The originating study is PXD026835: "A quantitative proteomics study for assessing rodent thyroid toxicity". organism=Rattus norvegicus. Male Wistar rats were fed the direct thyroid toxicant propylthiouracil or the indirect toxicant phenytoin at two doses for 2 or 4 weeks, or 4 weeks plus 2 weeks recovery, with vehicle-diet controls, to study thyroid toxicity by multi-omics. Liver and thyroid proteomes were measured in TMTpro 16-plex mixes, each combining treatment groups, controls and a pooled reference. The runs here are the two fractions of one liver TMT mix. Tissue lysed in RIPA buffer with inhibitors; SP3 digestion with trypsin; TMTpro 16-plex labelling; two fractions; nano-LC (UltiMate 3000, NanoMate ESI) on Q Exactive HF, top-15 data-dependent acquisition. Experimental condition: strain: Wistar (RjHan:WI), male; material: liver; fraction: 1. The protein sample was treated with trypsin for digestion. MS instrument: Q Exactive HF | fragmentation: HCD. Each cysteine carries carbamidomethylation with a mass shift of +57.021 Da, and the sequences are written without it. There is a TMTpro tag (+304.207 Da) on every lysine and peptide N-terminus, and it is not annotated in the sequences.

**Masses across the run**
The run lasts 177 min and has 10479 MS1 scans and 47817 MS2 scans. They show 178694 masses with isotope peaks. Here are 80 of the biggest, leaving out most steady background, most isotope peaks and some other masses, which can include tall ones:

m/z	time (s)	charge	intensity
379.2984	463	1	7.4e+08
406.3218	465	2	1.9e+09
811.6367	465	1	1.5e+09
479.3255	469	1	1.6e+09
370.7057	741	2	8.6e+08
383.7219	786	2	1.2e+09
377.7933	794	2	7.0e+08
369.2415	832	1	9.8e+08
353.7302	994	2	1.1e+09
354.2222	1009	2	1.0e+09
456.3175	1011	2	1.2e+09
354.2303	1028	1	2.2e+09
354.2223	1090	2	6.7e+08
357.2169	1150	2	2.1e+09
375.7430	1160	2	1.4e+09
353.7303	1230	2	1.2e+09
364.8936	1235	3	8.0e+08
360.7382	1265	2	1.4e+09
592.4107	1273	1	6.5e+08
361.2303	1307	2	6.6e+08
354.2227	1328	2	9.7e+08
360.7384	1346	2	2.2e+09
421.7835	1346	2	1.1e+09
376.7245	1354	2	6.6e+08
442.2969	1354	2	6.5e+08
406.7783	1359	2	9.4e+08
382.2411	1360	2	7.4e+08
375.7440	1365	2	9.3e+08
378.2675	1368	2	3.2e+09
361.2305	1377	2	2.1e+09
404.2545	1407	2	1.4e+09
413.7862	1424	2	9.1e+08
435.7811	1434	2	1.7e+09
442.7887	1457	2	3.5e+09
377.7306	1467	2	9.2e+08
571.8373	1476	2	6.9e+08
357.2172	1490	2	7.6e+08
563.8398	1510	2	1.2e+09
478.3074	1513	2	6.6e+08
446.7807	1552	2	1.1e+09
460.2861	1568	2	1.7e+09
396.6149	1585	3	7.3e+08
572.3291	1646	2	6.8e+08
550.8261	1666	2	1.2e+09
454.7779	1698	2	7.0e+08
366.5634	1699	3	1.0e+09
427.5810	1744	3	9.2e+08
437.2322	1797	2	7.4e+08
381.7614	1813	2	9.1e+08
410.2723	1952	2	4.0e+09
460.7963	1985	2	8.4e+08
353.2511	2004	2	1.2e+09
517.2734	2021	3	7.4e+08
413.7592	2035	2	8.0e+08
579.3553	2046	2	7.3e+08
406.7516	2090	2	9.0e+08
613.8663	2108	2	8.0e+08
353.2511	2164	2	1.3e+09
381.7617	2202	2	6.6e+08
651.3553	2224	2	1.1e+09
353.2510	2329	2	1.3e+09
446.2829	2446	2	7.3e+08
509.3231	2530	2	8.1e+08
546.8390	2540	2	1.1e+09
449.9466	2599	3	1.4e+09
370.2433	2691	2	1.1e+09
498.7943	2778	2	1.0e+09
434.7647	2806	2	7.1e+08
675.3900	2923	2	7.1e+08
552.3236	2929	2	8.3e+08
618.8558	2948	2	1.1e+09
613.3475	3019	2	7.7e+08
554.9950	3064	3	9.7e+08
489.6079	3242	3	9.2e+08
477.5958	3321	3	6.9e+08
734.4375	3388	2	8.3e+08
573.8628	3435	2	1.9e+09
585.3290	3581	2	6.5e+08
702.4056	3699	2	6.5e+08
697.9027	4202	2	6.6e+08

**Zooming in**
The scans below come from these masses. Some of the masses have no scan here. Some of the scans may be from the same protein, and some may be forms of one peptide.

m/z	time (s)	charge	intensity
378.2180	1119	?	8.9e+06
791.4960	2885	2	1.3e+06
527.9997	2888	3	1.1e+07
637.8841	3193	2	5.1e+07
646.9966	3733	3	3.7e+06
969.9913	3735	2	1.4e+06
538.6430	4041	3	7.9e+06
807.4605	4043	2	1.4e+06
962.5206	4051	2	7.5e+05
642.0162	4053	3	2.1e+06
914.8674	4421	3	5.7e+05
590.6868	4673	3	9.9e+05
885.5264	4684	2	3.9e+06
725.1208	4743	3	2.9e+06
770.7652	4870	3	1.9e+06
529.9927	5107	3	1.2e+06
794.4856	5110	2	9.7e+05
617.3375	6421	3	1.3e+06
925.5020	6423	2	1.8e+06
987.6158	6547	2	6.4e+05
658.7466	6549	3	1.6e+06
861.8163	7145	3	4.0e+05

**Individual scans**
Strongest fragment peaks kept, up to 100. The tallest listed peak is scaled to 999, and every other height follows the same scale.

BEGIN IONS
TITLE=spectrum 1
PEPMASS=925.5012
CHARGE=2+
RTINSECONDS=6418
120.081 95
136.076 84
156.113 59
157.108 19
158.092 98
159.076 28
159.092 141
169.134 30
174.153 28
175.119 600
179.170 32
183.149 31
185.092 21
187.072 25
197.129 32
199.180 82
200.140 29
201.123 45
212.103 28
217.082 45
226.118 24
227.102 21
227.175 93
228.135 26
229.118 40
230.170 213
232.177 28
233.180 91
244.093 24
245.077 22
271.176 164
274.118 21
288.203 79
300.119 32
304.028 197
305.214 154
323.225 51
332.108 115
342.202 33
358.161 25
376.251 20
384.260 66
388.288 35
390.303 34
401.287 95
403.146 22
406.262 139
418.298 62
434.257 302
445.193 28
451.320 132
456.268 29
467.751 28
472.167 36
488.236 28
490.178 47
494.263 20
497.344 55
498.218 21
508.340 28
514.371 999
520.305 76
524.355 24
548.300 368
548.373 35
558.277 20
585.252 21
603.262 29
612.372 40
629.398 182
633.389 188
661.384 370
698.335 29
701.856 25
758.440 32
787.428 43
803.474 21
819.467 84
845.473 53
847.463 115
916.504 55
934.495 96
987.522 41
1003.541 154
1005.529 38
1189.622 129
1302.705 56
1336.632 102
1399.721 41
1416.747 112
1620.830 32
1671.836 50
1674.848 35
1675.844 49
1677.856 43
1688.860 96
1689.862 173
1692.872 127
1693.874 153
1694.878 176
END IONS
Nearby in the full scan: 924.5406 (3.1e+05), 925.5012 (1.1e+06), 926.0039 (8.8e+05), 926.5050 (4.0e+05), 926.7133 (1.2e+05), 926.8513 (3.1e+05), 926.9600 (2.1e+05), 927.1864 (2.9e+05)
Fragment ions: y1+ at 175.119 | y2+ at 288.203 | y3+ at 401.287 | y4+ at 514.371 | y5+ at 629.398 | y6+ at 758.440 | y7+ at 845.473 | y8+ at 916.504 | y9+ at 1003.541 | y10+ at 1189.622 | y11+ at 1302.705 | y12+ at 1416.747 | b1+ at 434.257 | b2+ at 548.300 | b3+ at 661.384 | b4+ at 847.463 | b5+ at 934.495 | b6+ at 1005.529 | b9+ at 1336.632 | y1-H2O+ at 157.108 | y1-NH3+ at 158.092 | y2-NH3+ at 271.176 | y3-NH3+ at 384.260 | y4-NH3+ at 497.344 | y5-NH3+ at 612.372 | y12-NH3+ at 1399.721 | b6-H2O+ at 987.522 | a1+ at 406.262 | a2+ at 520.305 | a3+ at 633.389 | a4+ at 819.467 | int. SA at 159.076 | int. LL-CO at 199.180 | int. NL-CO at 200.140 | int. DL-CO at 201.123 | int. SE at 217.082 | int. LL at 227.175 | int. NL at 228.135 | int. DL at 229.118 | int. ED at 245.077 | int. WS at 274.118 | int. SED at 332.108 | int. DLL at 342.202 | int. EDL at 358.161 | int. ASED at 403.146 | int. SEDL at 445.193 | imm. W at 159.092 | whole tag at 305.214
Call: ENLWSASEDLLLR
How sure: 99%
From: IQ motif containing GTPase activating protein 2 (Iqgap2, A0A8I6AM38)

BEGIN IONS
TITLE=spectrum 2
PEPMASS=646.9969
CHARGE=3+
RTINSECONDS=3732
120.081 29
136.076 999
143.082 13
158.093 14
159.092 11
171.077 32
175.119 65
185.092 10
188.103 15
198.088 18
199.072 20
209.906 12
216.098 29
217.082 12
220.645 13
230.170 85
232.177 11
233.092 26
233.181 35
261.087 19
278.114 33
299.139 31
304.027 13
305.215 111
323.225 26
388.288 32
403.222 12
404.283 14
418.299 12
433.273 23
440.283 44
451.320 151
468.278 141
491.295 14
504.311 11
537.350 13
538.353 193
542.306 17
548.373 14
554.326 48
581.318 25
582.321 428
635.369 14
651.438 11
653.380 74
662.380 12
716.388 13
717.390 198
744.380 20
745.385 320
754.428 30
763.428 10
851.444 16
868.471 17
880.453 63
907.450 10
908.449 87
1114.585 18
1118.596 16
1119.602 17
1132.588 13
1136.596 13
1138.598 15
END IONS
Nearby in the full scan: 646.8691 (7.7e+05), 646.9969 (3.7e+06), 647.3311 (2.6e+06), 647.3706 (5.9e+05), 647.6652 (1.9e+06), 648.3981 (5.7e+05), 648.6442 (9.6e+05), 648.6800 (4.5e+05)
Fragment ions: y1+ at 451.320 | y2+ at 538.353 | y3+ at 653.380 | y4+ at 754.428 | y5+ at 868.471 | b1+ at 468.278 | b2+ at 582.321 | b3+ at 745.385 | b4+ at 908.449 | y3-H2O+ at 635.369 | y5-NH3+ at 851.444 | a1+ at 440.283 | a2+ at 554.326 | a3+ at 717.390 | a4+ at 880.453 | int. NT-CO at 188.103 | int. NT-H2O at 198.088 | int. TD-H2O at 199.072 | int. NT at 216.098 | int. TD at 217.082 | int. NY at 278.114 | imm. Y at 136.076 | whole tag at 305.215
Call: YNYYYNTDSK
How sure: 99%
From: IQ motif containing GTPase activating protein 2 (Iqgap2, A0A8I6AM38)

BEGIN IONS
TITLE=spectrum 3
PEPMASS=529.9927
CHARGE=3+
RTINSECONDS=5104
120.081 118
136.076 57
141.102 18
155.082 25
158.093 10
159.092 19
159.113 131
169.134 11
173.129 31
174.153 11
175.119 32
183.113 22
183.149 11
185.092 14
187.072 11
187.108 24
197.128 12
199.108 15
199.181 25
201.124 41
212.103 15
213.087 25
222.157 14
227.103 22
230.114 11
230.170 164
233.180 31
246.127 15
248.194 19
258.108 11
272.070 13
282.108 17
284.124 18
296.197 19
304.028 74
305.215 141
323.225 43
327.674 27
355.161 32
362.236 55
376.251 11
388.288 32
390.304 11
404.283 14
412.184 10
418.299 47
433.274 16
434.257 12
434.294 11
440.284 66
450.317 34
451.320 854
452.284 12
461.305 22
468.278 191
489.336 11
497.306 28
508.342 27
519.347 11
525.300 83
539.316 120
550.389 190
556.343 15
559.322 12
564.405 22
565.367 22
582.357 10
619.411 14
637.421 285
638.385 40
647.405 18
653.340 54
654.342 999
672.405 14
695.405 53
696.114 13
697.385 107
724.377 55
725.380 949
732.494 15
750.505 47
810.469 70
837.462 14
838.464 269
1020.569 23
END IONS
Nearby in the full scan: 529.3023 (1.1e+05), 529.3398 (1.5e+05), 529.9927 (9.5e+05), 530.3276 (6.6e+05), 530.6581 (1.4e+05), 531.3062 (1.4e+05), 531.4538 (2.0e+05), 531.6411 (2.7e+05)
Fragment ions: y1+ at 451.320 | y2+ at 550.389 | y3+ at 637.421 | y4+ at 750.505 | b1+ at 468.278 | b2+ at 539.316 | b3+ at 654.342 | b4+ at 725.380 | b5+ at 838.464 | y1-NH3+ at 434.294 | y3-H2O+ at 619.411 | y4-H2O+ at 732.494 | b7-H2O+ at 1020.569 | a1+ at 440.284 | a4+ at 697.385 | a5+ at 810.469 | int. SV-CO at 159.113 | int. LS-CO at 173.129 | int. LS-H2O at 183.113 | int. AD at 187.072 | int. SV at 187.108 | int. LS at 201.124 | int. ADA at 258.108 | imm. Y at 136.076 | whole tag at 305.215
Call: YADALLSVK
How sure: 99%
From: IQ motif containing GTPase activating protein 2 (Iqgap2, A0A8I6AM38)

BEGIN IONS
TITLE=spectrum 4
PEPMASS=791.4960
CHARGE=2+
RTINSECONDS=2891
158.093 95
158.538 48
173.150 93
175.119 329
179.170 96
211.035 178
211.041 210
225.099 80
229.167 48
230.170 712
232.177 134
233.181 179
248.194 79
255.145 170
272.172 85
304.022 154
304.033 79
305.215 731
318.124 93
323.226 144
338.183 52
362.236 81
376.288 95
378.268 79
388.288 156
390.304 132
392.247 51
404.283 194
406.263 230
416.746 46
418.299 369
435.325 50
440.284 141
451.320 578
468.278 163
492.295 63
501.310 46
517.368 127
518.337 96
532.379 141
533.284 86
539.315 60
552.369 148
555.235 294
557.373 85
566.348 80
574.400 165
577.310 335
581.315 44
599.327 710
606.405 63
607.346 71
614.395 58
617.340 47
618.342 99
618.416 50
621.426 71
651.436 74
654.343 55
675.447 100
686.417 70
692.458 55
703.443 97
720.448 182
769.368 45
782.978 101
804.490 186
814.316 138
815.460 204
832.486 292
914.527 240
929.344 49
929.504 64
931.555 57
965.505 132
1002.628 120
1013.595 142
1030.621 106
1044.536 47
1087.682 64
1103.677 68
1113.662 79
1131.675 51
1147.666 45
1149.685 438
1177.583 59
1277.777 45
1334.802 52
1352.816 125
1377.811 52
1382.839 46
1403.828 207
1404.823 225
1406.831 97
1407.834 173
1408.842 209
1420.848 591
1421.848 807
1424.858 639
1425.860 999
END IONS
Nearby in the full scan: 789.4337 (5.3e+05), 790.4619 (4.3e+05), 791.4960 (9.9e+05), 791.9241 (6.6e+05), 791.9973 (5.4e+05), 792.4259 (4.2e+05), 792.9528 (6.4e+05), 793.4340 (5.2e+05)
Fragment ions: y1+ at 451.320 | y2+ at 552.369 | y3+ at 651.436 | b1+ at 418.299 | b2+ at 574.400 | b3+ at 703.443 | b4+ at 832.486 | b4++ at 416.746 | b5+ at 931.555 | b6+ at 1030.621 | b7+ at 1131.675 | y7-NH3+ at 1147.666 | b2-NH3+ at 557.373 | b3-NH3+ at 686.417 | b4-NH3+ at 815.460 | b5-NH3+ at 914.527 | b6-NH3+ at 1013.595 | b7-H2O+ at 1113.662 | a1+ at 390.304 | a3+ at 675.447 | a4+ at 804.490 | a6+ at 1002.628 | a7+ at 1103.677 | precursor-NH3++ at 782.978 | whole tag at 305.215
Call: LREEVVTK
How sure: 99%
From: IQ motif containing GTPase activating protein 2 (Iqgap2, A0A8I6AM38)

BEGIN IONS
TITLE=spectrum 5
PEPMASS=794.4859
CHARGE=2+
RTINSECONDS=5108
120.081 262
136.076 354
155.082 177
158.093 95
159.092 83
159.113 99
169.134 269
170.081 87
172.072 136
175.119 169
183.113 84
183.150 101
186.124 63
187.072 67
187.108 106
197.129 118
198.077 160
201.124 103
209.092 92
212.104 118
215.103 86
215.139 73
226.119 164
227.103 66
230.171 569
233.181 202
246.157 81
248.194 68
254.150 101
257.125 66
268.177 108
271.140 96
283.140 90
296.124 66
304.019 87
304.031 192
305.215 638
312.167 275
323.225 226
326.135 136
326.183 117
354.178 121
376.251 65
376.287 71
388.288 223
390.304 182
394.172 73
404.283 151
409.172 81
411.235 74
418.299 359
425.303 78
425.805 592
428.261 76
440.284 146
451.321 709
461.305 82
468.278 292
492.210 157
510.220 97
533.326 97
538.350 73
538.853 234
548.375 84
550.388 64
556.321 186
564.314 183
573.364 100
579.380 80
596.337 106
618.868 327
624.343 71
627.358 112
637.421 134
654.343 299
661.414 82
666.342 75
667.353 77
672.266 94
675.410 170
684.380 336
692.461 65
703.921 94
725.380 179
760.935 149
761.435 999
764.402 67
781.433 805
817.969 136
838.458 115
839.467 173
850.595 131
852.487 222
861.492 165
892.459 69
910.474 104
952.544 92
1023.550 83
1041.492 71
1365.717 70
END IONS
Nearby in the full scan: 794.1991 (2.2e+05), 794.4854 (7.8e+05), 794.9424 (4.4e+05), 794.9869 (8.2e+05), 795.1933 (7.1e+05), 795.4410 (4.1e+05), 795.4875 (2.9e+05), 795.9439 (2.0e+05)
Same neutral mass as scan 3, at another charge and at about the same time. Recurring here: that scan's b1+, b3+, b4+, b5+, y1+, y2+ and y3+.
Fragment ions: y1+ at 451.321 | y2+ at 550.388 | y3+ at 637.421 | b1+ at 468.278 | b3+ at 654.343 | b4+ at 725.380 | b5+ at 838.458 | a1+ at 440.284 | imm. Y at 136.076 | whole tag at 305.215
Call: YADALLSVK
How sure: 90%
From: IQ motif containing GTPase activating protein 2 (Iqgap2, A0A8I6AM38)

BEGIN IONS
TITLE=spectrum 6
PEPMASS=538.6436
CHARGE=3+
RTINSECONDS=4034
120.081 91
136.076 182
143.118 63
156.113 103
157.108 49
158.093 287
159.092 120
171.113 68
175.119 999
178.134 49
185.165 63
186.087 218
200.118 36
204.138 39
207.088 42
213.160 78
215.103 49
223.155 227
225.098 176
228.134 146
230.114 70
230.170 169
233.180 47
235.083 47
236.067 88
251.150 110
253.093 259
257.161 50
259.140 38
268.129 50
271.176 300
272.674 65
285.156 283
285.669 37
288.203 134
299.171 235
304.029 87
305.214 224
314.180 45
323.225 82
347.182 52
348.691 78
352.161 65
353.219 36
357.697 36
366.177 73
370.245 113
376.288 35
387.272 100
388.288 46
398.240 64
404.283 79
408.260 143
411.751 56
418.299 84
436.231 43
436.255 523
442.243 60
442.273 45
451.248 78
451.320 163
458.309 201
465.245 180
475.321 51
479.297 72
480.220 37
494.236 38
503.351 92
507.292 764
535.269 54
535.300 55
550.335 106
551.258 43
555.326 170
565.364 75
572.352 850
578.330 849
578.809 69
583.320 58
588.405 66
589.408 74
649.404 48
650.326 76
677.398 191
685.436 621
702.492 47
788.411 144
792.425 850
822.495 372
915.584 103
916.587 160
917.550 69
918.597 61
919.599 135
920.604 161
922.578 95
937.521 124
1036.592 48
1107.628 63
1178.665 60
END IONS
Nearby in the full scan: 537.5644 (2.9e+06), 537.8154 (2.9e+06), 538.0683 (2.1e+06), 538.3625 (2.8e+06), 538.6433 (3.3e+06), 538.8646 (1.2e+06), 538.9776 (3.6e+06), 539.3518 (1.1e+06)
Fragment ions: y1+ at 175.119 | y2+ at 288.203 | y3+ at 387.272 | y4+ at 458.309 | y5+ at 572.352 | y6+ at 685.436 | y7+ at 822.495 | y7++ at 411.751 | y8+ at 937.521 | y9+ at 1036.592 | y10+ at 1107.628 | y11+ at 1178.665 | b1+ at 436.255 | b2+ at 507.292 | b3+ at 578.330 | b4+ at 677.398 | b5+ at 792.425 | b6++ at 465.245 | b8++ at 578.809 | y1-H2O+ at 157.108 | y1-NH3+ at 158.093 | y2-NH3+ at 271.176 | y3-NH3+ at 370.245 | y5-NH3+ at 555.326 | a1+ at 408.260 | a2+ at 479.297 | a3+ at 550.335 | a4+ at 649.404 | int. AV-CO at 143.118 | int. AV at 171.113 | int. VL-CO at 185.165 | int. NA at 186.087 | int. VL at 213.160 | int. VD at 215.103 | int. HI-CO at 223.155 | int. DH-CO at 225.098 | int. IN at 228.134 | int. HI at 251.150 | int. DH at 253.093 | int. NAV at 285.156 | int. INA at 299.171 | int. VDH at 352.161 | int. DHI at 366.177 | int. INAV at 398.240 | int. HINA at 436.231 | int. DHIN at 480.220 | whole tag at 305.214
Call: MAAVDHINAVLR
How sure: 99%
From: IQ motif containing GTPase activating protein 2 (Iqgap2, A0A8I6AM38)

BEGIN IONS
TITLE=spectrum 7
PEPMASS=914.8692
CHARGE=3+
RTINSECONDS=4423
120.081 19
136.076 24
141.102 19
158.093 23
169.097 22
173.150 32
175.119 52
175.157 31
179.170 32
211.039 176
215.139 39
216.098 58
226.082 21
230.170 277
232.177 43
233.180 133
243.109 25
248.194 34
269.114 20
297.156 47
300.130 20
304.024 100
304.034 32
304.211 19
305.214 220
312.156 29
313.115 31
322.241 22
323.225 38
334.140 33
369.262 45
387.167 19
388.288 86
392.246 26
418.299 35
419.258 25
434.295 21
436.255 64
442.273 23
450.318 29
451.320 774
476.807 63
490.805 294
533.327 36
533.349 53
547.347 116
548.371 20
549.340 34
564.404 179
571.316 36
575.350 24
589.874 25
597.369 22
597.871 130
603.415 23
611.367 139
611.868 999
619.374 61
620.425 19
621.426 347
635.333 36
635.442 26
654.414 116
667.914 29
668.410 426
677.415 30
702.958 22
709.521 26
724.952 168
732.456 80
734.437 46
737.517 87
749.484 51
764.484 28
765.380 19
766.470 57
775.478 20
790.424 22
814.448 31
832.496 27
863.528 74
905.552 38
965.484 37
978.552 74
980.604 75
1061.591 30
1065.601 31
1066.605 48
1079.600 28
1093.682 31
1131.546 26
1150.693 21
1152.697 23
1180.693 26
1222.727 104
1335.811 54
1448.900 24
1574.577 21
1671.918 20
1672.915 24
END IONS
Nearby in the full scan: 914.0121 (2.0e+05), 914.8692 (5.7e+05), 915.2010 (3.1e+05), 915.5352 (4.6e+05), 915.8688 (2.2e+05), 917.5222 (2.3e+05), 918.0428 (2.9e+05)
Fragment ions: y1+ at 451.320 | y2+ at 564.404 | y3+ at 621.426 | y4+ at 749.484 | y5+ at 863.528 | y6+ at 978.552 | y7+ at 1079.600 | b1+ at 737.517 | b1++ at 369.262 | b4+ at 980.604 | b4++ at 490.805 | b5+ at 1093.682 | b5++ at 547.347 | b6+ at 1222.727 | b6++ at 611.868 | b7+ at 1335.811 | b7++ at 668.410 | b8+ at 1448.900 | b8++ at 724.952 | b9++ at 775.478 | b10++ at 832.496 | b14++ at 1061.591 | y1-NH3+ at 434.295 | y3-H2O+ at 603.415 | y4-NH3+ at 732.456 | b9-H2O++ at 766.470 | a1+ at 709.521 | int. LT at 215.139 | int. TN at 216.098 | int. NQ at 243.109 | int. NQG at 300.130 | whole tag at 305.214
Call: KGGEIEILTNTDNQGIK
How sure: 99%
From: IQ motif containing GTPase activating protein 2 (Iqgap2, A0A8I6AM38)

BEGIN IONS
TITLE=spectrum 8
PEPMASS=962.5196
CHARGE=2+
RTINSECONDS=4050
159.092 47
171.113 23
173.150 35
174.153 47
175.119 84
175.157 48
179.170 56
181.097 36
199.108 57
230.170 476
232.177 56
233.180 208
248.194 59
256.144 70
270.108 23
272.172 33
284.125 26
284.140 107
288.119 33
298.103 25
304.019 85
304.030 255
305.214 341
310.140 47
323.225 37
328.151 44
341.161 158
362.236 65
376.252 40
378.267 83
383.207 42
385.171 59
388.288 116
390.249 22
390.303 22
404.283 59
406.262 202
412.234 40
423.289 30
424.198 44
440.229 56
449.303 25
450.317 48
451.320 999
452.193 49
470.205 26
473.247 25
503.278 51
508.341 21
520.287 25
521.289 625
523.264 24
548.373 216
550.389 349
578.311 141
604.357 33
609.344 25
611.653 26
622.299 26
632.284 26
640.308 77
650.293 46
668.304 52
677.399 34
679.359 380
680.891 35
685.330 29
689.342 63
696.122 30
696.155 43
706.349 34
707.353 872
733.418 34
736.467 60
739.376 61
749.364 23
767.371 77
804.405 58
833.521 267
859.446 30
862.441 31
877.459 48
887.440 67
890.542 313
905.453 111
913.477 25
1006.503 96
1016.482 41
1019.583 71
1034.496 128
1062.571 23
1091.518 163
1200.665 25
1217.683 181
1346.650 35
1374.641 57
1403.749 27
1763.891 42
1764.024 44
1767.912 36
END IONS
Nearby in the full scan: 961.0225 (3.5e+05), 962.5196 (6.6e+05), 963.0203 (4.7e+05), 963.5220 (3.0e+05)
Fragment ions: y1+ at 451.320 | y2+ at 550.389 | y3+ at 736.467 | y4+ at 833.521 | y5+ at 890.542 | y6+ at 1019.583 | y8+ at 1217.683 | y8++ at 609.344 | y10+ at 1403.749 | b1+ at 406.262 | b2+ at 521.289 | b3+ at 578.311 | b4+ at 707.353 | b5+ at 804.405 | b6+ at 905.453 | b7+ at 1034.496 | b8+ at 1091.518 | b10+ at 1374.641 | y8-NH3+ at 1200.665 | b2-H2O+ at 503.278 | b4-H2O+ at 689.342 | b6-H2O+ at 887.440 | b7-H2O+ at 1016.482 | a1+ at 378.267 | a4+ at 679.359 | a6+ at 877.459 | a7+ at 1006.503 | a10+ at 1346.650 | int. PT-CO at 171.113 | int. PT-H2O at 181.097 | int. PT at 199.108 | int. PW-CO at 256.144 | int. TEG-H2O at 270.108 | int. GEP at 284.125 | int. PW at 284.140 | int. TEG at 288.119 | int. EPT-H2O at 310.140 | int. EPT at 328.151 | int. GPW at 341.161 | int. PWV at 383.207 | int. GEPT at 385.171 | int. GPWV at 440.229 | int. EGPW at 470.205 | int. PTEGPW at 668.304 | imm. W at 159.092 | whole tag at 305.214
Call: TDGEPTEGPWVK
How sure: 99%
From: IQ motif containing GTPase activating protein 2 (Iqgap2, A0A8I6AM38)

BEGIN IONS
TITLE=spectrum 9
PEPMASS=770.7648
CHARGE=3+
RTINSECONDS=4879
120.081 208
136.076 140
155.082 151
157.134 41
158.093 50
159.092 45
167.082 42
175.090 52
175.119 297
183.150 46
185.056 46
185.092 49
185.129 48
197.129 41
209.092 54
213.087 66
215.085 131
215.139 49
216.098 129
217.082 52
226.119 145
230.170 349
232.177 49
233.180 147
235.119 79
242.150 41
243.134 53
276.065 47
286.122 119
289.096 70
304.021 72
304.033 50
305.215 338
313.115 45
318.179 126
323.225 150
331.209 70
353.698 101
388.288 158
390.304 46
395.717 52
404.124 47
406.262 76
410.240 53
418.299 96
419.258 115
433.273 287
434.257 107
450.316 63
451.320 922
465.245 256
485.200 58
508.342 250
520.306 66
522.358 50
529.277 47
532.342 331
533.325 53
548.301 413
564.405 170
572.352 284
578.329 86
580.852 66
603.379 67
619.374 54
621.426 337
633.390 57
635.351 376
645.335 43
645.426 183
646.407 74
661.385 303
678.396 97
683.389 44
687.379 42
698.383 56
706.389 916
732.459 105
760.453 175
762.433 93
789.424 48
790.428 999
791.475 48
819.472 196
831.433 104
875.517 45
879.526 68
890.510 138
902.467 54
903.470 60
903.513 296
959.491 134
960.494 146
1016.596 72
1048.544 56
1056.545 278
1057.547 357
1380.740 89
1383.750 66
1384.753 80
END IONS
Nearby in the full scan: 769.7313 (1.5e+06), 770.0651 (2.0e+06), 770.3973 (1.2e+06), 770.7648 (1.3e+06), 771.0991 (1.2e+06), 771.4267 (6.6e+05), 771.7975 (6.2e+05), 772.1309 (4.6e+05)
Relative to scan 7, this peptide measures about 432.31 Da lighter. The peaks in common include scan 7's y1+, y2+ and y3+. Moved by the same mass: scan 7's b4+ to 548.301 (b3+ here), b6+ to 790.428 (b5+ here), b7+ to 903.513 (b6+ here), b8+ to 1016.596 (b7+ here).
Fragment ions: y1+ at 451.320 | y2+ at 564.405 | y3+ at 621.426 | b2+ at 419.258 | b3+ at 548.301 | b4+ at 661.385 | b5+ at 790.428 | b6+ at 903.513 | b7+ at 1016.596 | y4-NH3+ at 732.459 | a3+ at 520.306 | a4+ at 633.390 | a5+ at 762.433 | a6+ at 875.517 | whole tag at 305.215
Call: GGEIEILTNTDNQGIK
How sure: 99%
From: IQ motif containing GTPase activating protein 2 (Iqgap2, A0A8I6AM38)
Likely interfering peptide: CIGAIAMTEPGAGSDLQGVR [z=3] - y1+ at 175.119 | y3+ at 331.209 | y5+ at 572.352 | b2+ at 578.329 | b3+ at 635.351 | y6+ at 687.379 | b4+ at 706.389 | b5+ at 819.472 | y8+ at 831.433 | b6+ at 890.510 | y9+ at 902.467 | y10+ at 959.491 | y11+ at 1056.545

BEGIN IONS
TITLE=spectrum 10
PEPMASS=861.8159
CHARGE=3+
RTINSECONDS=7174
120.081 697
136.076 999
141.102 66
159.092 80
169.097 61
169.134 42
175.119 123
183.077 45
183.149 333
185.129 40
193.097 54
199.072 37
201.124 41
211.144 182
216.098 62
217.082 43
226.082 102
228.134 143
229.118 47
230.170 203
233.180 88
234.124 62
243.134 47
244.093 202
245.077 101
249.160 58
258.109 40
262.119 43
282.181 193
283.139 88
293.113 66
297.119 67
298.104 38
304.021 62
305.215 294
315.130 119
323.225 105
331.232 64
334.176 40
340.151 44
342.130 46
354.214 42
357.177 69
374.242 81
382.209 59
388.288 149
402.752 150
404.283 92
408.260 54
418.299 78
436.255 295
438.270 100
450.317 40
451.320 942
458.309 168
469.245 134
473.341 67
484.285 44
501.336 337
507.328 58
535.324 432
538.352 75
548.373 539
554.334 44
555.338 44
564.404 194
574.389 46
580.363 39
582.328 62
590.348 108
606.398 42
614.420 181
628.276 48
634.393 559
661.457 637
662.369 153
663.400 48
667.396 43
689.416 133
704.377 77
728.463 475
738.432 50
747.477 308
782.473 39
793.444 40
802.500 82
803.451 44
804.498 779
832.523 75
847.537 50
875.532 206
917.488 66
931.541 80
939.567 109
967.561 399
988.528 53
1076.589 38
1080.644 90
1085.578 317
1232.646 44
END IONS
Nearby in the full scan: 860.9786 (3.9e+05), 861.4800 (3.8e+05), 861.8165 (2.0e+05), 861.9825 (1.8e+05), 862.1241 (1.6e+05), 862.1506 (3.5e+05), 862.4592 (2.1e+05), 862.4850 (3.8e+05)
Fragment ions: y1+ at 451.320 | y2+ at 564.404 | y3+ at 661.457 | y3++ at 331.232 | y5+ at 832.523 | y7+ at 1076.589 | b1+ at 436.255 | b2+ at 535.324 | b3+ at 634.393 | b4+ at 747.477 | b5+ at 804.498 | b6+ at 967.561 | b7+ at 1080.644 | a1+ at 408.260 | a2+ at 507.328 | a3+ at 606.398 | a6+ at 939.567 | int. NEA-H2O at 297.119 | int. NEA at 315.130 | int. LGY at 334.176 | int. INE at 357.177 | int. GNPL at 382.209 | imm. Y at 136.076 | whole tag at 305.215
Call: MVVLGYINEAIDEGNPLK
How sure: 99%
From: IQ motif containing GTPase activating protein 2 (Iqgap2, A0A8I6AM38)

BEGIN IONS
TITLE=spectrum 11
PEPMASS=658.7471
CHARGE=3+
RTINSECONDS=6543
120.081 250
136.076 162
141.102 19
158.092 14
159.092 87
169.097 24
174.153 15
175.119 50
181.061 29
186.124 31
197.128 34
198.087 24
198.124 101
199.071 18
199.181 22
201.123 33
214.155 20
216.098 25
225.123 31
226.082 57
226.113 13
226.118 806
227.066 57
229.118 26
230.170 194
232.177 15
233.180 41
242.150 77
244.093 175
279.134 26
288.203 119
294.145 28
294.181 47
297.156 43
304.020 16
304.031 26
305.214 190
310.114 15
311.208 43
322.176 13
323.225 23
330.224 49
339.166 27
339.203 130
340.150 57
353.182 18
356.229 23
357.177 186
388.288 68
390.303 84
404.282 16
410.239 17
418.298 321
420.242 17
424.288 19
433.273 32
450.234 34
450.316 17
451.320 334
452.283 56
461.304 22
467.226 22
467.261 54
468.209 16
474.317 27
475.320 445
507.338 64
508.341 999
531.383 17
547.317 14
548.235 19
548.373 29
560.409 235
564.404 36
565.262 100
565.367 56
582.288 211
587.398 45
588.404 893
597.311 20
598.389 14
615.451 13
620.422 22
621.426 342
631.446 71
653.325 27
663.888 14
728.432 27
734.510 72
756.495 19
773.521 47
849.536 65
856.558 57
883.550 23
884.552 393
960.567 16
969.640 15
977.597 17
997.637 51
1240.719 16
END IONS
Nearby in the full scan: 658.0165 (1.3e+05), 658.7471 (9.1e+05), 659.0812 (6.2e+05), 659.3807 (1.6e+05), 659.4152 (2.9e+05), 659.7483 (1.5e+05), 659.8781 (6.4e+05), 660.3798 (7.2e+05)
Fragment ions: y1+ at 451.320 | y2+ at 508.341 | y3+ at 621.426 | y4+ at 734.510 | y5+ at 849.536 | y6+ at 977.597 | b1+ at 418.298 | b2+ at 475.320 | b3+ at 588.404 | b5+ at 756.495 | b6+ at 884.552 | b7+ at 997.637 | b9+ at 1240.719 | y6-NH3+ at 960.567 | a1+ at 390.303 | a3+ at 560.409 | a6+ at 856.558 | a7+ at 969.640 | int. AP-CO at 141.102 | int. AP at 169.097 | int. PQ-CO at 198.124 | int. DL-CO at 201.123 | int. QI-CO at 214.155 | int. QD-CO at 216.098 | int. PQ at 226.118 | int. DL at 229.118 | int. QI at 242.150 | int. QD at 244.093 | int. APQ at 297.156 | int. PQI at 339.203 | int. IQD at 357.177 | int. IAPQ at 410.239 | int. PQIQ at 467.261 | int. PQIQD at 582.288 | whole tag at 305.214
Call: LGIAPQIQDLLGK
How sure: 99%
From: IQ motif containing GTPase activating protein 2 (Iqgap2, A0A8I6AM38)

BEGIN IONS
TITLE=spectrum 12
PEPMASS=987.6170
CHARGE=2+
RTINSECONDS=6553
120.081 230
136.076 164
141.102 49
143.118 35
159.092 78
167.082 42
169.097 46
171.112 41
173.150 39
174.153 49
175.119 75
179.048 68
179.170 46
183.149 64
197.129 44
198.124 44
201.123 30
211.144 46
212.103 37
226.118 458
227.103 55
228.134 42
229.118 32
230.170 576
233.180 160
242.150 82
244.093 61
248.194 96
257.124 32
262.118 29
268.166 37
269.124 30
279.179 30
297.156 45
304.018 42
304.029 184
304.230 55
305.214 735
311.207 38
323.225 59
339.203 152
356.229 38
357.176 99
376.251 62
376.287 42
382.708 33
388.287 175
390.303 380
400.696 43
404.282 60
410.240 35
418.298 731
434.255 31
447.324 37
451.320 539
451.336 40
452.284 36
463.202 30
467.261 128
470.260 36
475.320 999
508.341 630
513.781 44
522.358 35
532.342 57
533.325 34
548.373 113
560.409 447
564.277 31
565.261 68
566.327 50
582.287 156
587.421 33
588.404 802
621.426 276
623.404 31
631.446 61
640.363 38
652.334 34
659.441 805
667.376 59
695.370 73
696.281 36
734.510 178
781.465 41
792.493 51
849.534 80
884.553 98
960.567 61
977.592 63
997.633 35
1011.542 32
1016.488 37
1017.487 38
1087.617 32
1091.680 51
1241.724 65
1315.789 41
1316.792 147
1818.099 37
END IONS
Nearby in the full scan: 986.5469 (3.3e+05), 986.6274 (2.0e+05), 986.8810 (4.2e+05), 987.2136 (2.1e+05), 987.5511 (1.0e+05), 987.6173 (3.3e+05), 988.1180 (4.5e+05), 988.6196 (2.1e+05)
The same neutral mass as scan 11, in a different charge state and at about the same time. The peaks in common include that scan's b6+, b7+, y1+, y2+, y3+, y4+, y5+ and y6+.
Fragment ions: y1+ at 451.320 | y2+ at 508.341 | y3+ at 621.426 | y4+ at 734.510 | y5+ at 849.534 | y6+ at 977.592 | y9+ at 1315.789 | b1+ at 418.298 | b2+ at 475.320 | b3+ at 588.404 | b4+ at 659.441 | b6+ at 884.553 | b7+ at 997.633 | y6-NH3+ at 960.567 | a1+ at 390.303 | a2+ at 447.324 | a3+ at 560.409 | a4+ at 631.446 | int. AP-CO at 141.102 | int. GI-CO at 143.118 | int. AP at 169.097 | int. GI at 171.112 | int. PQ-CO at 198.124 | int. DL-CO at 201.123 | int. PQ at 226.118 | int. DL at 229.118 | int. QI at 242.150 | int. QD at 244.093 | int. APQ at 297.156 | int. PQI at 339.203 | int. IQD at 357.176 | int. IAPQ at 410.240 | int. PQIQ at 467.261 | int. IQDL at 470.260 | int. PQIQD at 582.287 | int. PQIQDL at 695.370 | whole tag at 305.214
Call: LGIAPQIQDLLGK
How sure: 99%
From: IQ motif containing GTPase activating protein 2 (Iqgap2, A0A8I6AM38)

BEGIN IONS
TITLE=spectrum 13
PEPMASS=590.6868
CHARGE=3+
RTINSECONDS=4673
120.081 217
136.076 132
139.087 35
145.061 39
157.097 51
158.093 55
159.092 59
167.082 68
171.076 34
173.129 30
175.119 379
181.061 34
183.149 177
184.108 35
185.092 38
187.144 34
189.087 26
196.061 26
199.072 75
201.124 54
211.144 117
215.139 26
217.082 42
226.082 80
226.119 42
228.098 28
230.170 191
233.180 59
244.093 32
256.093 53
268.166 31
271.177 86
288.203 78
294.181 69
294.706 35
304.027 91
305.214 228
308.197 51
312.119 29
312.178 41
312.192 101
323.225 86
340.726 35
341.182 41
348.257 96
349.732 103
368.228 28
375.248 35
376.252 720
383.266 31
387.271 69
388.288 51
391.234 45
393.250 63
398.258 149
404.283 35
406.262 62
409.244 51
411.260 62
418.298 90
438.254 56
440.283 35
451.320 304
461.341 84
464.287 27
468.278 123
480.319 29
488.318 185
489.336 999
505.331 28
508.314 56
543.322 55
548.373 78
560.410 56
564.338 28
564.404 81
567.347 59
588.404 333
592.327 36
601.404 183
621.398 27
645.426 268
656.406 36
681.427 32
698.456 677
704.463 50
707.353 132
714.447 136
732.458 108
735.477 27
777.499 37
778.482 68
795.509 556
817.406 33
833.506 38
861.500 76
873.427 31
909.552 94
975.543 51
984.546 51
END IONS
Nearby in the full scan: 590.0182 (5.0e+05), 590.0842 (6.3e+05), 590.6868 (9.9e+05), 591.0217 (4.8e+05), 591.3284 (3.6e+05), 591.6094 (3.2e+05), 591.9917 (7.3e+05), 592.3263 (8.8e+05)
Fragment ions: y1+ at 175.119 | y2+ at 288.203 | y3+ at 387.271 | y4+ at 488.318 | y5+ at 601.404 | y6+ at 698.456 | y6++ at 349.732 | y7+ at 795.509 | y7++ at 398.258 | y8+ at 909.552 | b1+ at 376.252 | b2+ at 489.336 | b3+ at 588.404 | b4+ at 645.426 | b5+ at 732.458 | b6+ at 861.500 | b7+ at 975.543 | y1-NH3+ at 158.093 | y2-NH3+ at 271.177 | y6-NH3+ at 681.427 | y6-H2O++ at 340.726 | y7-H2O+ at 777.499 | y7-NH3+ at 778.482 | b5-H2O+ at 714.447 | a1+ at 348.257 | a2+ at 461.341 | a3+ at 560.410 | a5+ at 704.463 | a6+ at 833.506 | int. GS at 145.061 | int. VG at 157.097 | int. TV-CO at 173.129 | int. PL-CO at 183.149 | int. LT-CO at 187.144 | int. SE-CO at 189.087 | int. SE-H2O at 199.072 | int. TV at 201.124 | int. PL at 211.144 | int. LT at 215.139 | int. SE at 217.082 | int. EN-H2O at 226.082 | int. EN at 244.093 | int. PLT-H2O at 294.181 | int. PPL at 308.197 | int. PLT at 312.192 | int. PPLT at 409.244 | int. PLTV at 411.260 | int. PPLTV at 508.314 | int. PPLTVI at 621.398 | whole tag at 305.214
Call: ALVGSENPPLTVIR
How sure: 99%
From: IQ motif containing GTPase activating protein 2 (Iqgap2, A0A8I6AM38)

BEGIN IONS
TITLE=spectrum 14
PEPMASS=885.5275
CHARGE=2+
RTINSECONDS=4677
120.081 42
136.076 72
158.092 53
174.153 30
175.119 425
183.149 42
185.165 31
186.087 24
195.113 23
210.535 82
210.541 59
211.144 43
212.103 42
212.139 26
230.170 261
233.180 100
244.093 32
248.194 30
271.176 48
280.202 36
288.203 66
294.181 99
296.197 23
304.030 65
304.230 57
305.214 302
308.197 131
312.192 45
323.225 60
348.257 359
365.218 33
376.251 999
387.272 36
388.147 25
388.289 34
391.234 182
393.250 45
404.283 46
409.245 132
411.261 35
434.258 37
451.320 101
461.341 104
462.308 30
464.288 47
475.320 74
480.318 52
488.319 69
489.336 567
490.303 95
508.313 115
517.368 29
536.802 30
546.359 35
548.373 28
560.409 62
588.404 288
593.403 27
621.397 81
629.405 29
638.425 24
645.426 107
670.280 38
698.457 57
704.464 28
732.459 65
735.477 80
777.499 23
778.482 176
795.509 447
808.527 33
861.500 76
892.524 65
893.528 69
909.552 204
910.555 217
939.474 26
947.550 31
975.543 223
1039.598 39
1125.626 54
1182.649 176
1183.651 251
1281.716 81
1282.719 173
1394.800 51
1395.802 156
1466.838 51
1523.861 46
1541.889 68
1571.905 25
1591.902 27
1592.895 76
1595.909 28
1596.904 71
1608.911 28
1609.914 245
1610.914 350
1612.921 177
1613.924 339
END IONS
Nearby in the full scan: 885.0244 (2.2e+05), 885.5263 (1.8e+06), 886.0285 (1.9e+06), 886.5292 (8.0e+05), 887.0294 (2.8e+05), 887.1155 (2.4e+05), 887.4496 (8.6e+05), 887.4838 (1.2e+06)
The same neutral mass as scan 13, in a different charge state and at about the same time. The peaks in common include scan 13's b7+, y1+, y2+, y3+, y4+, y6+, y7+ and y8+.
Fragment ions: y1+ at 175.119 | y2+ at 288.203 | y3+ at 387.272 | y4+ at 488.319 | y6+ at 698.457 | y7+ at 795.509 | y8+ at 909.552 | y10+ at 1125.626 | y11+ at 1182.649 | y12+ at 1281.716 | y13+ at 1394.800 | b1+ at 376.251 | b2+ at 489.336 | b3+ at 588.404 | b4+ at 645.426 | b5+ at 732.459 | b6+ at 861.500 | b7+ at 975.543 | y1-NH3+ at 158.092 | y2-NH3+ at 271.176 | y7-H2O+ at 777.499 | y7-NH3+ at 778.482 | y8-NH3+ at 892.524 | a1+ at 348.257 | a2+ at 461.341 | a3+ at 560.409 | a5+ at 704.464 | a7+ at 947.550 | int. PL-CO at 183.149 | int. PP at 195.113 | int. PL at 211.144 | int. NP at 212.103 | int. EN at 244.093 | int. PLT-H2O at 294.181 | int. PPL at 308.197 | int. PLT at 312.192 | int. GSEN at 388.147 | int. PPLT at 409.245 | int. PLTV at 411.261 | int. PPLTV at 508.313 | int. PPLTVI at 621.397 | whole tag at 305.214 | y8-NH3+ isotope at 893.528 | y8+ isotope at 910.555 | y11+ isotope at 1183.651
Call: ALVGSENPPLTVIR
How sure: 99%
From: IQ motif containing GTPase activating protein 2 (Iqgap2, A0A8I6AM38)

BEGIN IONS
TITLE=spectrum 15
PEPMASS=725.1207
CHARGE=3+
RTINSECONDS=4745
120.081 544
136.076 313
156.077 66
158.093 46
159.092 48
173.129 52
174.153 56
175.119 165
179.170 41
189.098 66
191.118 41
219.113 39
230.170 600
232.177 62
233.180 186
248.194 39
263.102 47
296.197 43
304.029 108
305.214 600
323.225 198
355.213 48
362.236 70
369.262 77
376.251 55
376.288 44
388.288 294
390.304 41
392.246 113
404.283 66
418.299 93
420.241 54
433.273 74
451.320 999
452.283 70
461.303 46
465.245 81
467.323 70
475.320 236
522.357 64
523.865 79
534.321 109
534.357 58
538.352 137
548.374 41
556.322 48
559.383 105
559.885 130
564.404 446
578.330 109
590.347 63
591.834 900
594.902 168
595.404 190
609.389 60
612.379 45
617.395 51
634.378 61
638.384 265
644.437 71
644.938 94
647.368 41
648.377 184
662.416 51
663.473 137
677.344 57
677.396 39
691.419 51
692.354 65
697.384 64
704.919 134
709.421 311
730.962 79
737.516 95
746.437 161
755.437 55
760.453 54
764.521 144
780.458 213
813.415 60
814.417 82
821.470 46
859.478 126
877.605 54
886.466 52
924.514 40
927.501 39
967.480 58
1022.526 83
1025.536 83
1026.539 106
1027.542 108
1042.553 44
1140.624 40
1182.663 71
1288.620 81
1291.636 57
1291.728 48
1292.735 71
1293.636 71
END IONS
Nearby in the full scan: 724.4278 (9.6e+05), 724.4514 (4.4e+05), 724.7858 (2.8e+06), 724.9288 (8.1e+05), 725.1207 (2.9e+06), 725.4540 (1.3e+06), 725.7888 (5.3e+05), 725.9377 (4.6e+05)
Fragment ions: y1+ at 451.320 | y2+ at 564.404 | y3+ at 663.473 | y4+ at 764.521 | y5+ at 877.605 | b1+ at 737.516 | b1++ at 369.262 | b4++ at 534.321 | b5+ at 1182.663 | b5++ at 591.834 | b6++ at 648.377 | b7++ at 704.919 | b8++ at 755.437 | y10-H2O++ at 709.421 | b8-H2O++ at 746.437 | whole tag at 305.214
Call: KQSDDILTVLK picked at isotope +1
How sure: 99%
From: IQ motif containing GTPase activating protein 2 (Iqgap2, A0A8I6AM38)

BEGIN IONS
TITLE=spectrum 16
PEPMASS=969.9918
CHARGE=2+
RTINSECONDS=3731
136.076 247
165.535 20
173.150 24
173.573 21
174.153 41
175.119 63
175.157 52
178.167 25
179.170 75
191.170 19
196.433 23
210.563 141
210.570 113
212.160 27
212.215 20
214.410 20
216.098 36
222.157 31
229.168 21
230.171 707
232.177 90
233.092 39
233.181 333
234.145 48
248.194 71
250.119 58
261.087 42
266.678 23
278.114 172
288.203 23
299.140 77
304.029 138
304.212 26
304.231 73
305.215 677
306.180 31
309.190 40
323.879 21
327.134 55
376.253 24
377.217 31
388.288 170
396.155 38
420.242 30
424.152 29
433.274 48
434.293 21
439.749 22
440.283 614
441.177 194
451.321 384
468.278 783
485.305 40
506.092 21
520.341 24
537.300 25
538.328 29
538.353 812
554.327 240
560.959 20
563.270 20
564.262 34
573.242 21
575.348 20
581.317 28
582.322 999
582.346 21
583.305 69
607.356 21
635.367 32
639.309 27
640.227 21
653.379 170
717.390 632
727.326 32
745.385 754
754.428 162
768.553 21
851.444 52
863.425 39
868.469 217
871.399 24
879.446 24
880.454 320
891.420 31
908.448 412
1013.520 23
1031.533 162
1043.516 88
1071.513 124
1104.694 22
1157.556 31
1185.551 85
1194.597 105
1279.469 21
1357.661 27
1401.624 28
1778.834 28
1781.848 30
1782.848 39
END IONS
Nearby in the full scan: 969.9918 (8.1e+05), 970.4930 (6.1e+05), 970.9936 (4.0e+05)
Same neutral mass as scan 2, in a different charge state and at about the same time. Recurring here: scan 2's b2+, b3+, b4+, y1+, y2+, y3+, y4+ and y5+.
Fragment ions: y1+ at 451.321 | y2+ at 538.353 | y3+ at 653.379 | y4+ at 754.428 | y5+ at 868.469 | y6+ at 1031.533 | y7+ at 1194.597 | y8+ at 1357.661 | b1+ at 468.278 | b2+ at 582.322 | b3+ at 745.385 | b4+ at 908.448 | b5+ at 1071.513 | b6+ at 1185.551 | b8+ at 1401.624 | y1-NH3+ at 434.293 | y2-H2O+ at 520.341 | y3-H2O+ at 635.367 | y5-NH3+ at 851.444 | y6-H2O+ at 1013.520 | b4-NH3+ at 891.420 | a1+ at 440.283 | a2+ at 554.327 | a3+ at 717.390 | a4+ at 880.454 | a5+ at 1043.516 | a6+ at 1157.556 | int. NT at 216.098 | int. NY-CO at 250.119 | int. NY at 278.114 | int. YY-CO at 299.140 | int. YY at 327.134 | int. NYY at 441.177 | imm. Y at 136.076 | whole tag at 305.215
Call: YNYYYNTDSK
How sure: 99%
From: IQ motif containing GTPase activating protein 2 (Iqgap2, A0A8I6AM38)

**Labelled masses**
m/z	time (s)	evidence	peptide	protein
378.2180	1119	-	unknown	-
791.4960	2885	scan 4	LREEVVTK	Iqgap2
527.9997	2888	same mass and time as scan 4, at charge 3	LREEVVTK	Iqgap2
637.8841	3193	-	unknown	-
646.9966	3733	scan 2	YNYYYNTDSK	Iqgap2
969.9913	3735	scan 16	YNYYYNTDSK	Iqgap2
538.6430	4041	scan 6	MAAVDHINAVLR	Iqgap2
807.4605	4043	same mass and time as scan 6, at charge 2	MAAVDHINAVLR	Iqgap2
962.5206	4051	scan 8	TDGEPTEGPWVK	Iqgap2
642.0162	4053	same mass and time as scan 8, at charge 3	TDGEPTEGPWVK	Iqgap2
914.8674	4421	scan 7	KGGEIEILTNTDNQGIK	Iqgap2
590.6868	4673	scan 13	ALVGSENPPLTVIR	Iqgap2
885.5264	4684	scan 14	ALVGSENPPLTVIR	Iqgap2
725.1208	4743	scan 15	KQSDDILTVLK picked at isotope +1	Iqgap2
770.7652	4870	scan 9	GGEIEILTNTDNQGIK	Iqgap2
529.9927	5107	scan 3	YADALLSVK	Iqgap2
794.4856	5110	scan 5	YADALLSVK	Iqgap2
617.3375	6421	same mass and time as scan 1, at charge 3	ENLWSASEDLLLR	Iqgap2
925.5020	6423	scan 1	ENLWSASEDLLLR	Iqgap2
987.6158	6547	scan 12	LGIAPQIQDLLGK	Iqgap2
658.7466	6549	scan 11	LGIAPQIQDLLGK	Iqgap2
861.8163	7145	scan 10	MVVLGYINEAIDEGNPLK	Iqgap2

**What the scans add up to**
- Scans 1, 2, 3, 4, 5, 6, 7, 8, 9, 10, 11, 12, 13, 14, 15 and 16: 12 peptides of IQ motif containing GTPase activating protein 2 (Iqgap2, A0A8I6AM38). These scans cover residues 159-171, 304-315, 412-420, 454-471, 552-562, 591-602, 609-618, 654-666, 772-785, 807-814 and 856-872 of its 1575 residues.